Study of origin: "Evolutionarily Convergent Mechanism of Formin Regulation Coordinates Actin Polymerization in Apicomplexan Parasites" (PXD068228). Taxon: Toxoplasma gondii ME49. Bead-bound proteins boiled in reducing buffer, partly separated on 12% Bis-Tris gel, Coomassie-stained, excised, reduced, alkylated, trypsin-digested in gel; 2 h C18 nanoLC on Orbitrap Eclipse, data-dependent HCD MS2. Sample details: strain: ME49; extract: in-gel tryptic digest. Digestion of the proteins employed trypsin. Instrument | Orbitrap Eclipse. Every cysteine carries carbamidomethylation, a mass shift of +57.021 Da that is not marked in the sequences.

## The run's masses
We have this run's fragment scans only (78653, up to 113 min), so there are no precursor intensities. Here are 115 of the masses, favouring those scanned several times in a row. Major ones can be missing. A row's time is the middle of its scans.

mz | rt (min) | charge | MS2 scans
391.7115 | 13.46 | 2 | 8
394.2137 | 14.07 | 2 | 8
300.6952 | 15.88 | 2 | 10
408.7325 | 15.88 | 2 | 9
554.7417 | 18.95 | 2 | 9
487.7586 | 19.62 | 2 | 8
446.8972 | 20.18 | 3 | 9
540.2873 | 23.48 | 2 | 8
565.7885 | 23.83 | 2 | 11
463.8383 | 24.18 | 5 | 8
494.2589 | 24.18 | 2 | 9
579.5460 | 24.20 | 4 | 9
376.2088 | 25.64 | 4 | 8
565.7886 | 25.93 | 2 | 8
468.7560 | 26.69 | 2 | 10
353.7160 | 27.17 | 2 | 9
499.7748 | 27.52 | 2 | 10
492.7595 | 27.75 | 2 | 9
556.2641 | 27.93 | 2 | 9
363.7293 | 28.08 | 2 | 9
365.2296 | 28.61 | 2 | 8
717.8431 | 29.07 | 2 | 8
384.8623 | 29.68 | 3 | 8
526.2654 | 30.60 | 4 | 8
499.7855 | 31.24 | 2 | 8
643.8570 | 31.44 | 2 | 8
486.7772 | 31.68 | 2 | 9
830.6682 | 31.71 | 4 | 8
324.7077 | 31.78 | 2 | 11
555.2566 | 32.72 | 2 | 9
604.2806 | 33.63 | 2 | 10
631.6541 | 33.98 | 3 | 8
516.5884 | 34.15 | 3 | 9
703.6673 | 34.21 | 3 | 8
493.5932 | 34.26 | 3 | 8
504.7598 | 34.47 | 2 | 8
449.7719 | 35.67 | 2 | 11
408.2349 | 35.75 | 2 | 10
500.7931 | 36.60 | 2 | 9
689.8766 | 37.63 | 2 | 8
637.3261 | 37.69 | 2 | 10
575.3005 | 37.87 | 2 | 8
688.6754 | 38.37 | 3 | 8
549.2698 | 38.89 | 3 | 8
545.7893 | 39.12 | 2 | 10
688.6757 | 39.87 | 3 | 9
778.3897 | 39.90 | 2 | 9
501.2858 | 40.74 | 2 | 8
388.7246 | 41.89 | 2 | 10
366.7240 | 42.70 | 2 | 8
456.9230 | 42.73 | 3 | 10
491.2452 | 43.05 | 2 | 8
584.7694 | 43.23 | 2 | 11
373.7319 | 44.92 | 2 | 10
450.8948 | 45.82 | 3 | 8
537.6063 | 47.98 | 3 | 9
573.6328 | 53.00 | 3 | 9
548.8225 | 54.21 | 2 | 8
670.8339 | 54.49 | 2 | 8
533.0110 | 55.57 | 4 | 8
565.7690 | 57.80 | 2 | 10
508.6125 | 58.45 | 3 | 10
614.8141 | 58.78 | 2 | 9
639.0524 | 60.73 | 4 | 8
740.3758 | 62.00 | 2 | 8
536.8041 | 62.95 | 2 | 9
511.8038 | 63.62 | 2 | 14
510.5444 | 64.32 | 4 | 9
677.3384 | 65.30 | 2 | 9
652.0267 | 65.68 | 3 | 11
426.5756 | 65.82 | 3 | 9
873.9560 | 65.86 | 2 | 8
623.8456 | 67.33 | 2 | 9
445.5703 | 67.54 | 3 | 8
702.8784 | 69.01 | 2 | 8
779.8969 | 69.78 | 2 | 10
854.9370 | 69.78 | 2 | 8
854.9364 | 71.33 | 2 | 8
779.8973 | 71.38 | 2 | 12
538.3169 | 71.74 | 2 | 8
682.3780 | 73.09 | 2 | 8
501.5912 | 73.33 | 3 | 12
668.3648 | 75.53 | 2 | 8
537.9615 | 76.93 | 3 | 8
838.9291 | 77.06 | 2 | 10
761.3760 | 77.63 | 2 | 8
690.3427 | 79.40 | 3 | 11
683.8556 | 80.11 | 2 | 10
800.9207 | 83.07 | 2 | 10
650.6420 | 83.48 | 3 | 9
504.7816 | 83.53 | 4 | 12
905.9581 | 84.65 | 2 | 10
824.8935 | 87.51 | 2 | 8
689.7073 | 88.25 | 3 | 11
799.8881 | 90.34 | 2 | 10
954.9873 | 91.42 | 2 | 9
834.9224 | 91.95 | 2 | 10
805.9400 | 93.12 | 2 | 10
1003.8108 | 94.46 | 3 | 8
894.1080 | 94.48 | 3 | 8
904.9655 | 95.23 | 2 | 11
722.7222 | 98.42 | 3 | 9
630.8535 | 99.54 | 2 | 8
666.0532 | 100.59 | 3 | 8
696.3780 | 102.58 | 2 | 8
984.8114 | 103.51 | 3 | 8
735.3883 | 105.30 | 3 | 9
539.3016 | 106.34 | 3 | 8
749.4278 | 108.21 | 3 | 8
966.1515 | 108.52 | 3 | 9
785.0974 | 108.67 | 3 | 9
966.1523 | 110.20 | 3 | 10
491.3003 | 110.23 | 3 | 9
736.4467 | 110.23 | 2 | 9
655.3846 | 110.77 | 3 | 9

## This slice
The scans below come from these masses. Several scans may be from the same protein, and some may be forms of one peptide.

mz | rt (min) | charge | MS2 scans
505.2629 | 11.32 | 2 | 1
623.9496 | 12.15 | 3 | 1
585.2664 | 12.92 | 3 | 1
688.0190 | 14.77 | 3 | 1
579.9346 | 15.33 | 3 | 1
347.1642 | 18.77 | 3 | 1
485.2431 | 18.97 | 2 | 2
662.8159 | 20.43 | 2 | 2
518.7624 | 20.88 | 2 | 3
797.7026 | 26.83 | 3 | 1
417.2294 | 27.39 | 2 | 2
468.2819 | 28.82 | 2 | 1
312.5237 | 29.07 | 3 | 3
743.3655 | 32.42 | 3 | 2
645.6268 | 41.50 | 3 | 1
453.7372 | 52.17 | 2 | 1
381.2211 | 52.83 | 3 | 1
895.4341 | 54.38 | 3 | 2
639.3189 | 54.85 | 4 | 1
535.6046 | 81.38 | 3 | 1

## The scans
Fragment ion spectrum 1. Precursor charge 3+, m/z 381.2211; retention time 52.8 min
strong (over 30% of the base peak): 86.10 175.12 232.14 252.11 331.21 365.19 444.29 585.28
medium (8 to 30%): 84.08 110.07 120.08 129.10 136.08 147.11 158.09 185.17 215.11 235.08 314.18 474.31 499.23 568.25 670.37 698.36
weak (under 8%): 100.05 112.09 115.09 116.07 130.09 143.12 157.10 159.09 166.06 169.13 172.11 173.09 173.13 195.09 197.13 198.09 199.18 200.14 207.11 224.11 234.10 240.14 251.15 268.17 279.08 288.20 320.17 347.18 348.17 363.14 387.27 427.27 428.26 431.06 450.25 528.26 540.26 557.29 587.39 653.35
Fragment matches: 175.12 (y1 +R), 232.14 (y2 +G), 331.21 (y3 +V), 444.29 (y4 +L), 252.11 (b2 +NH), 365.19 (b3 +L), 528.26 (b4 +Y), 585.28 (b5 +G), 698.36 (b6 +L), 158.09 (y1-NH3), 215.11 (y2-NH3), 314.18 (y3-NH3), 427.27 (y4-NH3), 234.10 (b2-H2O), 235.08 (b2-NH3), 347.18 (b3-H2O), 348.17 (b3-NH3), 568.25 (b5-NH3), 224.11 (a2), 557.29 (a5), 670.37 (a6), 129.10 (int. VG-CO), 157.10 (int. VG), 251.15 (int. HL), 86.10 (L/I immonium), 110.07 (H immonium), 112.09 (R-NH3 immonium), 136.08 (Y immonium)
Likeliest peptide: NHLYGLLVGR - 99%
Source protein: RRM domain-containing protein (TGME49_206670, S8F8N1)

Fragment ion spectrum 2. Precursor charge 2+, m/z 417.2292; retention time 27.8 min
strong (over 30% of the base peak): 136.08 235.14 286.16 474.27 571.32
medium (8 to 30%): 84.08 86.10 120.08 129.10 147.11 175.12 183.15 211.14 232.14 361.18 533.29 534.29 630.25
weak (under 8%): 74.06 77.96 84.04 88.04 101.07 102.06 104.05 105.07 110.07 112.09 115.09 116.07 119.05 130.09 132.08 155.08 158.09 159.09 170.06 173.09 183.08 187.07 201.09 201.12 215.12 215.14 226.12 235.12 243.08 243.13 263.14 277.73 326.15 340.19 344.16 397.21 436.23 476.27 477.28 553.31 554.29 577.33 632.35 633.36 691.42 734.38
Fragment matches: 175.12 (y1 +R), 232.14 (y2 +G), 361.18 (y3 +E), 474.27 (y4 +L), 571.32 (y5 +P), 286.16 (y5++), 734.38 (y6 +Y), 263.14 (b2 +VY), 158.09 (y1-NH3), 215.12 (y2-NH3), 344.16 (y3-NH3), 553.31 (y5-H2O), 554.29 (y5-NH3), 235.14 (a2), 183.15 (int. PL-CO), 187.07 (int. EG), 211.14 (int. PL), 215.14 (int. LE-CO), 243.13 (int. LE), 340.19 (int. PLE), 397.21 (int. PLEG), 84.04 (E-H2O immonium), 86.10 (L/I immonium), 102.06 (E immonium), 112.09 (R-NH3 immonium), 136.08 (Y immonium)
Likeliest peptide: VYPLEGR - 99%
Source protein: RRM domain-containing protein (TGME49_206670, S8F8N1)

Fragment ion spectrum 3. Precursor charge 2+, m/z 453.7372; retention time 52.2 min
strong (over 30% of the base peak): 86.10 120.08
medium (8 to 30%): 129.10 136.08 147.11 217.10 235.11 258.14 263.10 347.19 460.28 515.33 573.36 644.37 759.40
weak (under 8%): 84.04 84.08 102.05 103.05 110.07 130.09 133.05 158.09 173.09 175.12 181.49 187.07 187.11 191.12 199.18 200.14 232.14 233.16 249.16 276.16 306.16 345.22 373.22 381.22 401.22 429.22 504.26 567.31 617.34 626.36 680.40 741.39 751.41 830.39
Fragment matches: 175.12 (y1 +R), 232.14 (y2 +G), 345.22 (y3 +L), 515.33 (y5 +GL), 644.37 (y6 +E), 759.40 (y7 +D), 263.10 (b2 +FD), 158.09 (y1-NH3), 626.36 (y6-H2O), 741.39 (y7-H2O), 235.11 (a2), 187.07 (int. EG), 84.04 (E-H2O immonium), 86.10 (L/I immonium), 102.05 (E immonium), 120.08 (F immonium)
Likeliest peptide: FDEGLLGR - 99%
Source protein: RRM domain-containing protein (TGME49_206670, S8F8N1)

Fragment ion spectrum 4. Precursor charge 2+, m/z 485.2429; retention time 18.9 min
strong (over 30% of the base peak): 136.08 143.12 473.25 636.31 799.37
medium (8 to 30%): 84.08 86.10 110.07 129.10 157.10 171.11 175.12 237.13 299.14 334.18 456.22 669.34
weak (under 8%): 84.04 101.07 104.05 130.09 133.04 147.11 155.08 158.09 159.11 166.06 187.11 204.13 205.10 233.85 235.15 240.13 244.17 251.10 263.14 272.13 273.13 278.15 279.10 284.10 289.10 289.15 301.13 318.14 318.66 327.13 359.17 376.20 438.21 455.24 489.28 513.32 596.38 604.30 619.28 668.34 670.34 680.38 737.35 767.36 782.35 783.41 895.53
Fragment matches: 175.12 (y1 +R), 376.20 (y3 +SN), 473.25 (y4 +P), 237.13 (y4++), 636.31 (y5 +Y), 318.66 (y5++), 799.37 (y6 +Y), 171.11 (b2 +AV), 334.18 (b3 +Y), 158.09 (y1-NH3), 272.13 (y2-NH3), 359.17 (y3-NH3), 455.24 (y4-H2O), 456.22 (y4-NH3), 619.28 (y5-NH3), 782.35 (y6-NH3), 143.12 (a2), 235.15 (int. VY-CO), 263.14 (int. VY), 299.14 (int. YY-CO), 327.13 (int. YY), 136.08 (Y immonium)
Likeliest peptide: AVYYPSNR - 99%
Source protein: RRM domain-containing protein (TGME49_206670, S8F8N1)

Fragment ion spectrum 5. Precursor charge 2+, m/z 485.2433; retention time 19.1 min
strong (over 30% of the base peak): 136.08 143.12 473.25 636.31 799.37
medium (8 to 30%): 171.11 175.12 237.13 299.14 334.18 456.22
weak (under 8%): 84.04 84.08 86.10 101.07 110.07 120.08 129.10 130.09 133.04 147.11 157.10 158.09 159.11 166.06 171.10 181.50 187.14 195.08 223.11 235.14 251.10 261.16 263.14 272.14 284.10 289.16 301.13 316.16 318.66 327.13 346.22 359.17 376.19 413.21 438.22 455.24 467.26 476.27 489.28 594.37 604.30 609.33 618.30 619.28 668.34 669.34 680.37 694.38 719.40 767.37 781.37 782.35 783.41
The same precursor as scan 4 and at about the same time. The peaks in common include scan 4's b3, y1, y3, y4, y4++, y5, y5++ and y6.
Fragment matches: 175.12 (y1 +R), 376.19 (y3 +SN), 473.25 (y4 +P), 237.13 (y4++), 636.31 (y5 +Y), 318.66 (y5++), 799.37 (y6 +Y), 171.11 (b2 +AV), 334.18 (b3 +Y), 158.09 (y1-NH3), 272.14 (y2-NH3), 359.17 (y3-NH3), 455.24 (y4-H2O), 456.22 (y4-NH3), 618.30 (y5-H2O), 619.28 (y5-NH3), 781.37 (y6-H2O), 782.35 (y6-NH3), 316.16 (b3-H2O), 143.12 (a2), 235.14 (int. VY-CO), 263.14 (int. VY), 299.14 (int. YY-CO), 327.13 (int. YY), 136.08 (Y immonium)
Likeliest peptide: AVYYPSNR - 99%
Source protein: RRM domain-containing protein (TGME49_206670, S8F8N1)

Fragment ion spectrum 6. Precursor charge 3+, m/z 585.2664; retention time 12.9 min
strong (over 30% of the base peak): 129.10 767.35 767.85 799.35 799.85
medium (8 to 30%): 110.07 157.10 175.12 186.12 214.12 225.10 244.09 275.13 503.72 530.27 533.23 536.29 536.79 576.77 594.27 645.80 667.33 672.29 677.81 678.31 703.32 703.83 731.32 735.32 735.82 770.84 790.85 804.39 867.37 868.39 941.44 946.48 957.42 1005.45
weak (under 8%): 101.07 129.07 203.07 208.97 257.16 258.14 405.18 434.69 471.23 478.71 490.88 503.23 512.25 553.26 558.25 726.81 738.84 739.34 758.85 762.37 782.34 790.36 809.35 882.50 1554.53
Fragment matches: 175.12 (y1 +R), 594.27 (y5), 731.32 (y6 +H), 868.39 (y7 +H), 434.69 (y7++), 1005.45 (y8 +H), 503.23 (y8++), 677.81 (y11++ +SVY), 735.32 (y12++ +D), 770.84 (y13++ +A), 799.35 (y14++ +G), 533.23 (y14+++), 157.10 (b2 +GV), 214.12 (b3 +G), 530.27 (y5-CH4SO), 667.33 (y6-CH4SO), 804.39 (y7-CH4SO), 941.44 (y8-CH4SO), 471.23 (y8-CH4SO++), 645.80 (y11-CH4SO++), 703.32 (y12-CH4SO++), 726.81 (y12-NH3++), 738.84 (y13-CH4SO++), 767.35 (y14-CH4SO++), 790.36 (y14-H2O++), 790.85 (y14-NH3++), 129.10 (a2), 186.12 (a3), 244.09 (int. GAD), 101.07 (Q immonium), 110.07 (H immonium), 503.72 (y8++ isotope), 678.31 (y11++ isotope), 703.83 (y12-CH4SO++ isotope), 735.82 (y12++ isotope), 767.85 (y14-CH4SO++ isotope), 799.85 (y14++ isotope)
Likeliest peptide: GVGADSVYHHHSM(+15.99)QGR - 99%
Source protein: RRM domain-containing protein (TGME49_206670, S8F8N1)

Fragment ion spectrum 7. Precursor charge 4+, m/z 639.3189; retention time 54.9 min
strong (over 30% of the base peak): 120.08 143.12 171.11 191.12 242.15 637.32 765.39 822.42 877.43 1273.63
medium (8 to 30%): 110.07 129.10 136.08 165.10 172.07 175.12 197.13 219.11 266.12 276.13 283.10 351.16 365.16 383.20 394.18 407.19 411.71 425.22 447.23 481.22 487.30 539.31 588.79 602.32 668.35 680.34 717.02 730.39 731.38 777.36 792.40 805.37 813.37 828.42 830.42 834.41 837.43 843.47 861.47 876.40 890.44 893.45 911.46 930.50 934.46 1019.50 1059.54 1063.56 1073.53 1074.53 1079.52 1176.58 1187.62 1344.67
Fragment matches: 175.12 (y1 +R), 539.31 (y5), 668.35 (y6 +E), 383.20 (y7++ +P), 822.42 (y8 +G), 411.71 (y8++), 893.45 (y9 +A), 447.23 (y9++), 1079.52 (y11 +GE), 1176.58 (y12 +P), 588.79 (y12++), 1273.63 (y13 +P), 637.32 (y13++), 425.22 (y13+++), 1344.67 (y14 +A), 877.43 (y19++), 1019.50 (y22++ +GNL), 171.11 (b2 +GL), 242.15 (b3 +A), 1073.53 (b12), 1074.53 (y23-H2O++), 143.12 (a2), 172.07 (int. GN), 191.12 (int. AF-CO), 219.11 (int. AF), 266.12 (int. AGH), 276.13 (int. FQ), 110.07 (H immonium), 120.08 (F immonium)
Likeliest peptide: GLAFQGNLSGAGHAPPGEAGPEGHLGR - 99%
Source protein: RRM domain-containing protein (TGME49_206670, S8F8N1)

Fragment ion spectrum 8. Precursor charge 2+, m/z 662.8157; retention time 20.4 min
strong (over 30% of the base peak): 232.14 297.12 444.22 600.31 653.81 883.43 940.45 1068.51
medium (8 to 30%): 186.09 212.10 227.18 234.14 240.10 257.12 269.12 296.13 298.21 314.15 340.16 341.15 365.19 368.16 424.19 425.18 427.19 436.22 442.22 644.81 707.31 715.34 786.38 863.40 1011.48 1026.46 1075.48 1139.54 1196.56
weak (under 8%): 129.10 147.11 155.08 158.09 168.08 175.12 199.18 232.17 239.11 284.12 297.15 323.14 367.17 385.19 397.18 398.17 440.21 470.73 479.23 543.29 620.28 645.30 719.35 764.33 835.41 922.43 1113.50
Fragment matches: 175.12 (y1 +R), 232.14 (y2 +G), 444.22 (y4 +PD), 543.29 (y5 +V), 600.31 (y6 +G), 715.34 (y7 +D), 786.38 (y8 +A), 883.43 (y9 +P), 442.22 (y9++), 940.45 (y10 +G), 470.73 (y10++), 1011.48 (y11 +A), 1068.51 (y12 +G), 1139.54 (y13 +A), 1196.56 (y14 +G), 186.09 (b2 +QG), 257.12 (b3 +A), 314.15 (b4 +G), 385.19 (b5 +A), 427.19 (y4-NH3), 922.43 (y10-H2O), 168.08 (b2-H2O), 239.11 (b3-H2O), 240.10 (b3-NH3), 296.13 (b4-H2O), 297.12 (b4-NH3), 367.17 (b5-H2O), 368.16 (b5-NH3), 424.19 (b6-H2O), 425.18 (b6-NH3), 707.31 (b9-H2O), 764.33 (b10-H2O), 863.40 (b11-H2O), 1075.48 (b13-H2O), 158.09 (a2), 653.81 (precursor-H2O++), 155.08 (int. GP), 284.12 (int. PAD), 297.15 (int. AGPA), 341.15 (int. GPAD), 440.21 (int. PADGV)
Likeliest peptide: QGAGAGPADGVPDGR - 99%
Source protein: RRM domain-containing protein (TGME49_206670, S8F8N1)

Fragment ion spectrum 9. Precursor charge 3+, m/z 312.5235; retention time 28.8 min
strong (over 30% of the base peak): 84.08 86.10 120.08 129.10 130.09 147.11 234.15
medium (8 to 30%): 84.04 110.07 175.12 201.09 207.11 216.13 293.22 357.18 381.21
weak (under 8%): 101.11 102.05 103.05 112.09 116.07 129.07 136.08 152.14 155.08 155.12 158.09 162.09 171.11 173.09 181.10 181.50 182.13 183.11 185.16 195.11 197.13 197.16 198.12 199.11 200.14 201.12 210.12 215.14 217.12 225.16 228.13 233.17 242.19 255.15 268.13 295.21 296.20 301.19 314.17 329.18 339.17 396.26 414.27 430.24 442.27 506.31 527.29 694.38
Fragment matches: 147.11 (y1 +K), 234.15 (y2 +S), 381.21 (y3 +F), 694.38 (y6 +AEL), 242.19 (b2 +LK), 442.27 (b4 +AE), 129.10 (y1-H2O), 130.09 (y1-NH3), 216.13 (y2-H2O), 217.12 (y2-NH3), 225.16 (b2-NH3), 295.21 (b3-H2O), 296.20 (b3-NH3), 414.27 (a4), 173.09 (int. AE-CO), 200.14 (int. KA), 201.09 (int. AE), 314.17 (int. AEL), 329.18 (int. KAE), 84.04 (E-H2O immonium), 84.08 (K-NH3 immonium), 86.10 (L/I immonium), 101.11 (K immonium), 102.05 (E immonium), 120.08 (F immonium)
Likeliest peptide: LKAELFSK - 99%
Source protein: RRM domain-containing protein (TGME49_206670, S8F8N1)

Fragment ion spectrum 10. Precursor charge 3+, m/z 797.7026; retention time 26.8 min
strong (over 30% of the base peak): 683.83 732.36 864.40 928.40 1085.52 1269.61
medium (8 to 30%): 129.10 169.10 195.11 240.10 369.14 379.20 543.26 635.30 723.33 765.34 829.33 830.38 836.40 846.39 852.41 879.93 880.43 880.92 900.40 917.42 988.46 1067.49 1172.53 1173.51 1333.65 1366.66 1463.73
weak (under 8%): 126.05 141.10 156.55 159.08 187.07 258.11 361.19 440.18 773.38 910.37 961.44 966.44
Fragment matches: 773.38 (y8), 830.38 (y9 +G), 917.42 (y10 +S), 988.46 (y11 +A), 1085.52 (y12 +P), 543.26 (y12++), 1172.53 (y13 +S), 1269.61 (y14 +P), 635.30 (y14++), 1366.66 (y15 +P), 683.83 (y15++), 1463.73 (y16 +P), 732.36 (y16++), 829.33 (b9), 928.40 (b10 +V), 900.40 (y10-NH3), 1067.49 (y12-H2O), 864.40 (b10-CH4SO), 910.37 (b10-H2O), 141.10 (int. PA-CO), 159.08 (int. TG), 169.10 (int. PA), 195.11 (int. PP), 379.20 (int. PPPS)
Likeliest peptide: HTGGM(+15.99)SQGGVPPPSPASGGGGPVACR - 90%
Source protein: RRM domain-containing protein (TGME49_206670, S8F8N1)

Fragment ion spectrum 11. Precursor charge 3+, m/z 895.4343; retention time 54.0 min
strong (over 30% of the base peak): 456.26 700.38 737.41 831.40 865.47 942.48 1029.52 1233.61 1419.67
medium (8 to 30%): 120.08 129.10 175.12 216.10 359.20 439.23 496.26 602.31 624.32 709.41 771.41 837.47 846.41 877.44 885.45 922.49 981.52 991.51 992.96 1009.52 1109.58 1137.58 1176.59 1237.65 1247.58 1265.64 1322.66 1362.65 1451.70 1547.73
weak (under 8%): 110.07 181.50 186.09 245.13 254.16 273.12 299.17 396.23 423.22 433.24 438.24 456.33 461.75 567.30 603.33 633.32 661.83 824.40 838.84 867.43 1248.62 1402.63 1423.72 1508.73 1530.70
Fragment matches: 175.12 (y1 +R), 359.20 (y3 +PS), 456.26 (y4 +P), 603.33 (y5 +F), 700.38 (y6 +P), 771.41 (y7 +A), 885.45 (y8 +N), 942.48 (y9 +G), 1029.52 (y10 +S), 1176.59 (y11 +F), 1233.61 (y12 +G), 1362.65 (y13 +E), 1419.67 (y14 +G), 1547.73 (y15 +Q), 254.16 (b2 +RP), 496.26 (b5 +GAN), 567.30 (b6 +A), 624.32 (b7 +G), 737.41 (b8 +L), 865.47 (b9 +Q), 433.24 (b9++), 922.49 (b10 +G), 461.75 (b10++), 1009.52 (b11 +S), 1137.58 (b12 +Q), 1265.64 (b13 +Q), 633.32 (b13++), 1322.66 (b14 +G), 661.83 (b14++), 1451.70 (b15 +E), 1508.73 (b16 +G), 992.96 (b21++), 245.13 (y2-NH3), 438.24 (y4-H2O), 439.23 (y4-NH3), 1402.63 (y14-NH3), 1530.70 (y15-NH3), 991.51 (b11-H2O), 1248.62 (b13-NH3), 709.41 (a8), 837.47 (a9), 981.52 (a11), 1109.58 (a12), 1237.65 (a13), 1423.72 (a15), 186.09 (int. AN), 216.10 (int. SQ), 273.12 (int. QGS), 299.17 (int. GLQ), 120.08 (F immonium)
Likeliest peptide: RPGANAGLQGSQQGEGFSGNAPFPPSR - 99%
Source protein: RRM domain-containing protein (TGME49_206670, S8F8N1)

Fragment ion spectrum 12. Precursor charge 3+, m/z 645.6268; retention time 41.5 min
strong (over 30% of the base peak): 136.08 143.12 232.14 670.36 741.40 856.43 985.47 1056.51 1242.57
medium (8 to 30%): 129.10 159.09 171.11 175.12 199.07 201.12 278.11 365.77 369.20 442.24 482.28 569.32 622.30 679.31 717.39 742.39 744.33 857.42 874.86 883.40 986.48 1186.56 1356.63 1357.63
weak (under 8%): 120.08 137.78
Fragment matches: 175.12 (y1 +R), 232.14 (y2 +G), 369.20 (y3 +H), 482.28 (y4 +L), 569.32 (y5 +S), 670.36 (y6 +T), 741.40 (y7 +A), 856.43 (y8 +D), 985.47 (y9 +E), 1056.51 (y10 +A), 1242.57 (y12 +GE), 744.33 (y14++ +MN), 171.11 (b2 +AV), 143.12 (a2), 201.12 (int. SL), 278.11 (int. GGY), 136.08 (Y immonium)
Likeliest peptide: AVGGYMNGEAEDATSLHGR - 99%
Source protein: RRM domain-containing protein (TGME49_206670, S8F8N1)

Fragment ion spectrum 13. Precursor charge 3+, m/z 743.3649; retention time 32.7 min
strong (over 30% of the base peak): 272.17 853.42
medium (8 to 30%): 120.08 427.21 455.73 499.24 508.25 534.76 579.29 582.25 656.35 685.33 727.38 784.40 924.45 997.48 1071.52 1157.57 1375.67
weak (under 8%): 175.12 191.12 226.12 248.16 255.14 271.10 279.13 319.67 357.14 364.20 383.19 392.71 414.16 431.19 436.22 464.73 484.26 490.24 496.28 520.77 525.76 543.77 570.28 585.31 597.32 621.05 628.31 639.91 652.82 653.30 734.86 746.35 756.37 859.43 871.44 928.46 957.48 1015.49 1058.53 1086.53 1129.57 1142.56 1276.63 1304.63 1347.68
Fragment matches: 175.12 (y1 +R), 272.17 (y2 +P), 628.31 (y6), 685.33 (y7 +G), 756.37 (y8 +A), 853.42 (y9 +P), 427.21 (y9++), 924.45 (y10 +A), 1071.52 (y11 +F), 1142.56 (y12 +A), 484.26 (b5), 585.31 (b6 +T), 656.35 (b7 +A), 727.38 (b8 +A), 364.20 (b8++), 784.40 (b9 +G), 392.71 (b9++), 871.44 (b10 +S), 436.22 (b10++), 928.46 (b11 +G), 464.73 (b11++), 1015.49 (b12 +S), 508.25 (b12++), 1086.53 (b13 +A), 543.77 (b13++), 1157.57 (b14 +A), 579.29 (b14++), 1304.63 (b15 +F), 652.82 (b15++), 1375.67 (b16 +A), 255.14 (y2-NH3), 319.67 (b7-H2O++), 455.73 (b11-H2O++), 997.48 (b12-H2O), 499.24 (b12-H2O++), 534.76 (b13-H2O++), 570.28 (b14-H2O++), 1058.53 (a13), 1129.57 (a14), 1347.68 (a16), 226.12 (int. PAG), 357.14 (int. PSGD), 120.08 (F immonium)
Likeliest peptide: RGQAATAAGSGSAAFAPAGPSGDPR - 99%
Source protein: RRM domain-containing protein (TGME49_206670, S8F8N1)

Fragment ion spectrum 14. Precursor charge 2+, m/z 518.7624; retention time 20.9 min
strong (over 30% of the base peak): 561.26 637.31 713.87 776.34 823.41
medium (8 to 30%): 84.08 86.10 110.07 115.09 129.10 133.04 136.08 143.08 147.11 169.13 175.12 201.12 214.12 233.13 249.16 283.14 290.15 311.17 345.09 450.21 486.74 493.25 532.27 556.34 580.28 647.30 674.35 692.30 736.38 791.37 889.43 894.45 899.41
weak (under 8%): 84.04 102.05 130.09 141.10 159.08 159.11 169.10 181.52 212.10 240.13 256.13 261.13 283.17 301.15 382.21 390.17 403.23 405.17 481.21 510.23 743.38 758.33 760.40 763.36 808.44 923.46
Fragment matches: 175.12 (y1 +R), 493.25 (y5), 580.28 (y6 +S), 637.31 (y7 +G), 736.38 (y8 +V), 823.41 (y9 +S), 894.45 (y10 +A), 143.08 (b2 +AA), 214.12 (b3 +A), 301.15 (b4 +S), 283.14 (b4-H2O), 382.21 (b5-H2O), 115.09 (a2)
Likeliest peptide: AAASVGSGGFGR - 99%
Source protein: RRM domain-containing protein (TGME49_206670, S8F8N1)
Likely also present: M(+15.99)LEDEVER [z=2] - 261.13 (b2), 390.17 (b3), 403.23 (y3), 532.27 (y4), 647.30 (y5), 776.34 (y6), 889.43 (y7)

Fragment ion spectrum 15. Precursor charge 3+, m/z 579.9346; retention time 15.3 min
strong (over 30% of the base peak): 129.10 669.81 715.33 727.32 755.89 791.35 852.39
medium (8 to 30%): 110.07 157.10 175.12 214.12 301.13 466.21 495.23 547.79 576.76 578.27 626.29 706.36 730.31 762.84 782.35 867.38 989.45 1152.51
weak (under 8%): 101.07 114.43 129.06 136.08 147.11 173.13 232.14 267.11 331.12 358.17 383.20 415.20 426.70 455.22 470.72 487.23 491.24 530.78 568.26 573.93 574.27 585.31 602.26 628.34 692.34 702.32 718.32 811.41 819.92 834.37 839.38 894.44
Against scan 6, the neutral mass is about 16.00 Da lighter. Recurring here: that scan's b2, b3 and y1. Moved by the same mass, divided by the ion's charge: scan 6's y5 to 578.27, y6 to 715.33, y7 to 852.39, y7++ to 426.70, y8 to 989.45.
Fragment matches: 175.12 (y1 +R), 232.14 (y2 +G), 491.24 (y4 +MQ), 578.27 (y5 +S), 715.33 (y6 +H), 358.17 (y6++), 852.39 (y7 +H), 426.70 (y7++), 989.45 (y8 +H), 495.23 (y8++), 1152.51 (y9 +Y), 576.76 (y9++), 626.29 (y10++ +V), 669.81 (y11++ +S), 727.32 (y12++ +D), 762.84 (y13++ +A), 791.35 (y14++ +G), 157.10 (b2 +GV), 214.12 (b3 +G), 834.37 (y7-H2O), 718.32 (y12-H2O++), 129.10 (a2), 573.93 (precursor-H2O+++), 129.06 (int. GA), 301.13 (int. YH), 331.12 (int. GADS), 101.07 (Q immonium), 110.07 (H immonium), 136.08 (Y immonium), 574.27 (precursor-H2O+++ isotope)
Likeliest peptide: GVGADSVYHHHSMQGR - 99%
Source protein: RRM domain-containing protein (TGME49_206670, S8F8N1)

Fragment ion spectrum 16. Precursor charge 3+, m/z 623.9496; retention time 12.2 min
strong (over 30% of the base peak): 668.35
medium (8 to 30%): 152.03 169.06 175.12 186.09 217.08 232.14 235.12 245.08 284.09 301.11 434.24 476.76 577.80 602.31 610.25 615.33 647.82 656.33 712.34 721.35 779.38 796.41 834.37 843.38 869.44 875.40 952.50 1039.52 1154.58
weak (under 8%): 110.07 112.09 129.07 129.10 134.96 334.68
Fragment matches: 175.12 (y1 +R), 232.14 (y2 +G), 434.24 (y4 +TT), 668.35 (y6 +PH), 334.68 (y6++), 796.41 (y7 +Q), 952.50 (y9 +GV), 476.76 (y9++), 1039.52 (y10 +S), 656.33 (y13++ +GTN), 186.09 (b2 +GQ), 301.11 (b3 +D), 779.38 (y7-NH3), 647.82 (y13-NH3++), 712.34 (y14-NH3++), 834.37 (y16-NH3++), 169.06 (b2-NH3), 284.09 (b3-NH3), 217.08 (int. DE-CO), 235.12 (int. PH), 245.08 (int. DE), 110.07 (H immonium), 112.09 (R-NH3 immonium)
Likeliest peptide: GQDEEGTNSGVQPHTTGR - 99%
Source protein: RRM domain-containing protein (TGME49_206670, S8F8N1)

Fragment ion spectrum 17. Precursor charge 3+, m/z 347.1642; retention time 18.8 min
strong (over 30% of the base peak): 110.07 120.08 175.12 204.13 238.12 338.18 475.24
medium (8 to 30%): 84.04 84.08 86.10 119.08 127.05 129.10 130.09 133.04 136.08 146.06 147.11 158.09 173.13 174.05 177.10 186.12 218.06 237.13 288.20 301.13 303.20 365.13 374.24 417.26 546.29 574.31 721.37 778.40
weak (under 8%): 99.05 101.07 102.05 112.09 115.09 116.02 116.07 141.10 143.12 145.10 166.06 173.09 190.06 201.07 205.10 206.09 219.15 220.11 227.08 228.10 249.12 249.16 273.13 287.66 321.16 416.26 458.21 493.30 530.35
Fragment matches: 175.12 (y1 +R), 338.18 (y2 +Y), 475.24 (y3 +H), 238.12 (y3++), 574.31 (y4 +V), 287.66 (y4++), 721.37 (y5 +F), 778.40 (y6 +G), 158.09 (y1-NH3), 321.16 (y2-NH3), 458.21 (y3-NH3), 177.10 (int. GF-CO), 190.06 (int. CG-CO), 205.10 (int. GF), 218.06 (int. CG), 237.13 (int. VH), 273.13 (int. HY-CO), 301.13 (int. HY), 365.13 (int. CGF), 110.07 (H immonium), 112.09 (R-NH3 immonium), 120.08 (F immonium), 133.04 (C(cam) immonium), 136.08 (Y immonium)
Likeliest peptide: TCGFVHYR - 99%
Source protein: RRM domain-containing protein (TGME49_206670, S8F8N1)

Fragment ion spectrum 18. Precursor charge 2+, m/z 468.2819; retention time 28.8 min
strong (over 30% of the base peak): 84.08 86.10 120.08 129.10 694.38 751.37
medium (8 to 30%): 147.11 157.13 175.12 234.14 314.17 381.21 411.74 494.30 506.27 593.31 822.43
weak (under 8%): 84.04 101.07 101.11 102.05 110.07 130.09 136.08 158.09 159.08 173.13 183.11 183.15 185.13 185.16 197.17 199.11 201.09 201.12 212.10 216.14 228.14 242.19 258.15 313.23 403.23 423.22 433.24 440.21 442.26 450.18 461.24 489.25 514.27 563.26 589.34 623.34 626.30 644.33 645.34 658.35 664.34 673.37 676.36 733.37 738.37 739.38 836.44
Same neutral mass as scan 9, at another charge and at about the same time. Recurring here: that scan's b2, b4, y1, y2, y3 and y6.
Fragment matches: 147.11 (y1 +K), 234.14 (y2 +S), 381.21 (y3 +F), 494.30 (y4 +L), 623.34 (y5 +E), 694.38 (y6 +A), 411.74 (y7++ +K), 242.19 (b2 +LK), 313.23 (b3 +A), 442.26 (b4 +E), 129.10 (y1-H2O), 130.09 (y1-NH3), 216.14 (y2-H2O), 676.36 (y6-H2O), 403.23 (y7-NH3++), 314.17 (int. AEL), 461.24 (int. AELF), 84.04 (E-H2O immonium), 84.08 (K-NH3 immonium), 86.10 (L/I immonium), 101.11 (K immonium), 102.05 (E immonium), 120.08 (F immonium)
Likeliest peptide: LKAELFSK - 99%
Source protein: RRM domain-containing protein (TGME49_206670, S8F8N1)

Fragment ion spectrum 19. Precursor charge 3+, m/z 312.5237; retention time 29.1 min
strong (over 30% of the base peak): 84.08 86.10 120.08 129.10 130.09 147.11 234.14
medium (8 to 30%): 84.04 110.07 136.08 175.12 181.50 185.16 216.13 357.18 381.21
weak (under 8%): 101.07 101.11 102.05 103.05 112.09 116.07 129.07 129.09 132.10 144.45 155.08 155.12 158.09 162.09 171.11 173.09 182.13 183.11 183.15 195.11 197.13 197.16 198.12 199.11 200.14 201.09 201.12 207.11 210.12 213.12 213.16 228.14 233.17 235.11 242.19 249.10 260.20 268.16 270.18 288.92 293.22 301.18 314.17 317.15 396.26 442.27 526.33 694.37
The same neutral mass as scan 18, in a different charge state and at about the same time. Shared peaks include that scan's b2, b4, y1, y2, y3 and y6.
Fragment matches: 147.11 (y1 +K), 234.14 (y2 +S), 381.21 (y3 +F), 694.37 (y6 +AEL), 242.19 (b2 +LK), 442.27 (b4 +AE), 129.10 (y1-H2O), 130.09 (y1-NH3), 216.13 (y2-H2O), 213.12 (b4-NH3++), 173.09 (int. AE-CO), 200.14 (int. KA), 201.09 (int. AE), 207.11 (int. FS-CO), 235.11 (int. FS), 314.17 (int. AEL), 84.04 (E-H2O immonium), 84.08 (K-NH3 immonium), 86.10 (L/I immonium), 101.11 (K immonium), 102.05 (E immonium), 120.08 (F immonium)
Likeliest peptide: LKAELFSK - 95%
Source protein: RRM domain-containing protein (TGME49_206670, S8F8N1)

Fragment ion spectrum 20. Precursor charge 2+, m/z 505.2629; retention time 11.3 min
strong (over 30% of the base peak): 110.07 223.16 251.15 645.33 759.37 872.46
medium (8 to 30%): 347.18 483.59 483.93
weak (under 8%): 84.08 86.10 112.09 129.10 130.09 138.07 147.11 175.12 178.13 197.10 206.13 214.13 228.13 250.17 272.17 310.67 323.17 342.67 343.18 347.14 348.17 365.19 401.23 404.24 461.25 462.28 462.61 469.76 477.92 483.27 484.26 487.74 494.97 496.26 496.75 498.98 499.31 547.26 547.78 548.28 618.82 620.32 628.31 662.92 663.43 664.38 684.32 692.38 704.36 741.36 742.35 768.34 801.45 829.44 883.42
Fragment matches: 175.12 (y1 +R), 461.25 (y4 +TGQ), 548.28 (y5 +S), 645.33 (y6 +P), 323.17 (y6++), 759.37 (y7 +N), 872.46 (y8 +L), 251.15 (b2 +HL), 365.19 (b3 +N), 343.18 (y3-NH3), 628.31 (y6-NH3), 741.36 (y7-H2O), 742.35 (y7-NH3), 347.18 (b3-H2O), 348.17 (b3-NH3), 223.16 (a2), 496.26 (precursor-H2O++), 496.75 (precursor-NH3++), 228.13 (int. LN), 86.10 (L/I immonium), 110.07 (H immonium), 112.09 (R-NH3 immonium)
Likeliest peptide: HLNPSTGQR - 99%
Source protein: RRM domain-containing protein (TGME49_206670, S8F8N1)

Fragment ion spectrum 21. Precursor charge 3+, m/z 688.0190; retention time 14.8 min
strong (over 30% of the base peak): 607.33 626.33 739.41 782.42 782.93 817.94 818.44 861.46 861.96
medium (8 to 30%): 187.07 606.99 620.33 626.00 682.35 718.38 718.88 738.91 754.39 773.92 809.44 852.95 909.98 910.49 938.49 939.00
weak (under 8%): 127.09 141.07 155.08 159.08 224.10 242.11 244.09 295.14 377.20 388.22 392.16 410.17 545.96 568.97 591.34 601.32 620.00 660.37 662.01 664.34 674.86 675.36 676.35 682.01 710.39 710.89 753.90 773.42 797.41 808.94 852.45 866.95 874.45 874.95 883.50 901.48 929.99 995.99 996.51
Fragment matches: 388.22 (y4), 883.50 (y8), 591.34 (y11++ +AAR), 738.91 (y14++ +GTH), 782.42 (y15++ +S), 817.94 (y16++ +A), 861.46 (y17++ +S), 909.98 (y18++ +P), 606.99 (y18+++), 938.49 (y19++ +G), 626.00 (y19+++), 664.34 (y20+++ +D), 187.07 (b2 +AD), 244.09 (b3 +G), 773.42 (y15-H2O++), 773.92 (y15-NH3++), 808.94 (y16-H2O++), 809.44 (y16-NH3++), 852.45 (y17-H2O++), 929.99 (y19-NH3++), 410.17 (b5-H2O), 159.08 (a2), 682.01 (precursor-H2O+++), 682.35 (precursor-NH3+++), 224.10 (int. GPS-H2O), 242.11 (int. GPS), 607.33 (y18+++ isotope), 626.33 (y19+++ isotope), 739.41 (y14++ isotope), 782.93 (y15++ isotope), 818.44 (y16++ isotope), 852.95 (y17-H2O++ isotope), 861.96 (y17++ isotope), 910.49 (y18++ isotope), 939.00 (y19++ isotope)
Likeliest peptide: ADGPSASGTHAARPLREPGSK - 99%
Source protein: RRM domain-containing protein (TGME49_206670, S8F8N1)

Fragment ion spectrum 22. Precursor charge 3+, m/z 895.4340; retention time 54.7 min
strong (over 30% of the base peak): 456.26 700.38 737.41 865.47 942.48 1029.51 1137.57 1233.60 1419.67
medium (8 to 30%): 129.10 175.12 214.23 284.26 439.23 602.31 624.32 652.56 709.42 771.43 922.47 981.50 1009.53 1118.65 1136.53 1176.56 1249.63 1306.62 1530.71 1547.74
The same precursor as scan 11. The peaks in common include scan 11's y4, y6, y7, y9, y10, y12, y14 and y15.
Fragment matches: 175.12 (y1 +R), 456.26 (y4 +PPS), 700.38 (y6 +PF), 771.43 (y7 +A), 942.48 (y9 +GN), 1029.51 (y10 +S), 1176.56 (y11 +F), 1233.60 (y12 +G), 1419.67 (y14 +GE), 1547.74 (y15 +Q), 624.32 (b7), 737.41 (b8 +L), 865.47 (b9 +Q), 922.47 (b10 +G), 1009.53 (b11 +S), 1137.57 (b12 +Q), 439.23 (y4-NH3), 1530.71 (y15-NH3), 709.42 (a8)
Likeliest peptide: RPGANAGLQGSQQGEGFSGNAPFPPSR - 99%
Source protein: RRM domain-containing protein (TGME49_206670, S8F8N1)

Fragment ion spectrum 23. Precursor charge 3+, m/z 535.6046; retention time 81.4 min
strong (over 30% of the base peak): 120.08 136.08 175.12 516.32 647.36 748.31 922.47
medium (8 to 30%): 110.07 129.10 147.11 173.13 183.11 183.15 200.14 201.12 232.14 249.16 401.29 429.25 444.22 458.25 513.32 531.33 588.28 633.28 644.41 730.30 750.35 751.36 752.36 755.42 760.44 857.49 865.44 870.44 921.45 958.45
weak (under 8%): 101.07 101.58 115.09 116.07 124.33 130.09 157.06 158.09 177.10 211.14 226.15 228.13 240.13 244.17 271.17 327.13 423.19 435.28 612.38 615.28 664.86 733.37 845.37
Fragment matches: 175.12 (y1 +R), 401.29 (y3 +LL), 516.32 (y4 +D), 647.36 (y5 +M), 760.44 (y6 +L), 857.49 (y7 +P), 429.25 (y7++), 200.14 (b2 +KA), 633.28 (b7), 748.31 (b8 +D), 845.37 (b9 +P), 423.19 (b9++), 958.45 (b10 +L), 158.09 (y1-NH3), 271.17 (y2-NH3), 183.11 (b2-NH3), 615.28 (b7-H2O), 730.30 (b8-H2O), 183.15 (int. PL-CO), 211.14 (int. PL)
Likeliest peptide: KADGSSSDPLMDLLR - 99%
Source protein: RRM domain-containing protein (TGME49_206670, S8F8N1)

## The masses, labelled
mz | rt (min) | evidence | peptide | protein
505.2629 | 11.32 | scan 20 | HLNPSTGQR | RRM domain-containing protein (S8F8N1)
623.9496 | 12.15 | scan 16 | GQDEEGTNSGVQPHTTGR | RRM domain-containing protein (S8F8N1)
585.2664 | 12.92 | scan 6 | GVGADSVYHHHSM(+15.99)QGR | RRM domain-containing protein (S8F8N1)
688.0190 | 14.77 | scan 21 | ADGPSASGTHAARPLREPGSK | RRM domain-containing protein (S8F8N1)
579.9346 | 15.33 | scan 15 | GVGADSVYHHHSMQGR | RRM domain-containing protein (S8F8N1)
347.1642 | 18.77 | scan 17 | TCGFVHYR | RRM domain-containing protein (S8F8N1)
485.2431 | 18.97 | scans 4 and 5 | AVYYPSNR | RRM domain-containing protein (S8F8N1)
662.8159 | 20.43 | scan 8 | QGAGAGPADGVPDGR | RRM domain-containing protein (S8F8N1)
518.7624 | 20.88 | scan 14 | AAASVGSGGFGR | RRM domain-containing protein (S8F8N1)
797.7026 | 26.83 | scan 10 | HTGGM(+15.99)SQGGVPPPSPASGGGGPVACR | RRM domain-containing protein (S8F8N1)
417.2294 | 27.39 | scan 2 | VYPLEGR | RRM domain-containing protein (S8F8N1)
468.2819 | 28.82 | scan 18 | LKAELFSK | RRM domain-containing protein (S8F8N1)
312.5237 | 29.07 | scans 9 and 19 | LKAELFSK | RRM domain-containing protein (S8F8N1)
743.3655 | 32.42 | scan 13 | RGQAATAAGSGSAAFAPAGPSGDPR | RRM domain-containing protein (S8F8N1)
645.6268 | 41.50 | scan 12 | AVGGYMNGEAEDATSLHGR | RRM domain-containing protein (S8F8N1)
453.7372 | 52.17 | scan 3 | FDEGLLGR | RRM domain-containing protein (S8F8N1)
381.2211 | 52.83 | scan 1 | NHLYGLLVGR | RRM domain-containing protein (S8F8N1)
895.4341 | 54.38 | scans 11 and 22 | RPGANAGLQGSQQGEGFSGNAPFPPSR | RRM domain-containing protein (S8F8N1)
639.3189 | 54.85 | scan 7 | GLAFQGNLSGAGHAPPGEAGPEGHLGR | RRM domain-containing protein (S8F8N1)
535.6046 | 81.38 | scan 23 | KADGSSSDPLMDLLR | RRM domain-containing protein (S8F8N1)

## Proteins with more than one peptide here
- Scans 1, 2, 3, 4, 5, 6, 7, 8, 9, 10, 11, 12, 13, 14, 15, 16, 17, 18, 19, 20, 21, 22 and 23: 18 peptides of RRM domain-containing protein (TGME49_206670, S8F8N1). These scans cover residues 1018-1025, 1035-1044, 1101-1160, 1209-1235, 1323-1349, 1424-1468, 1486-1514, 1534-1548, 1594-1600, 1604-1622, 1697-1712 and 1728-1743 of its 2071 residues.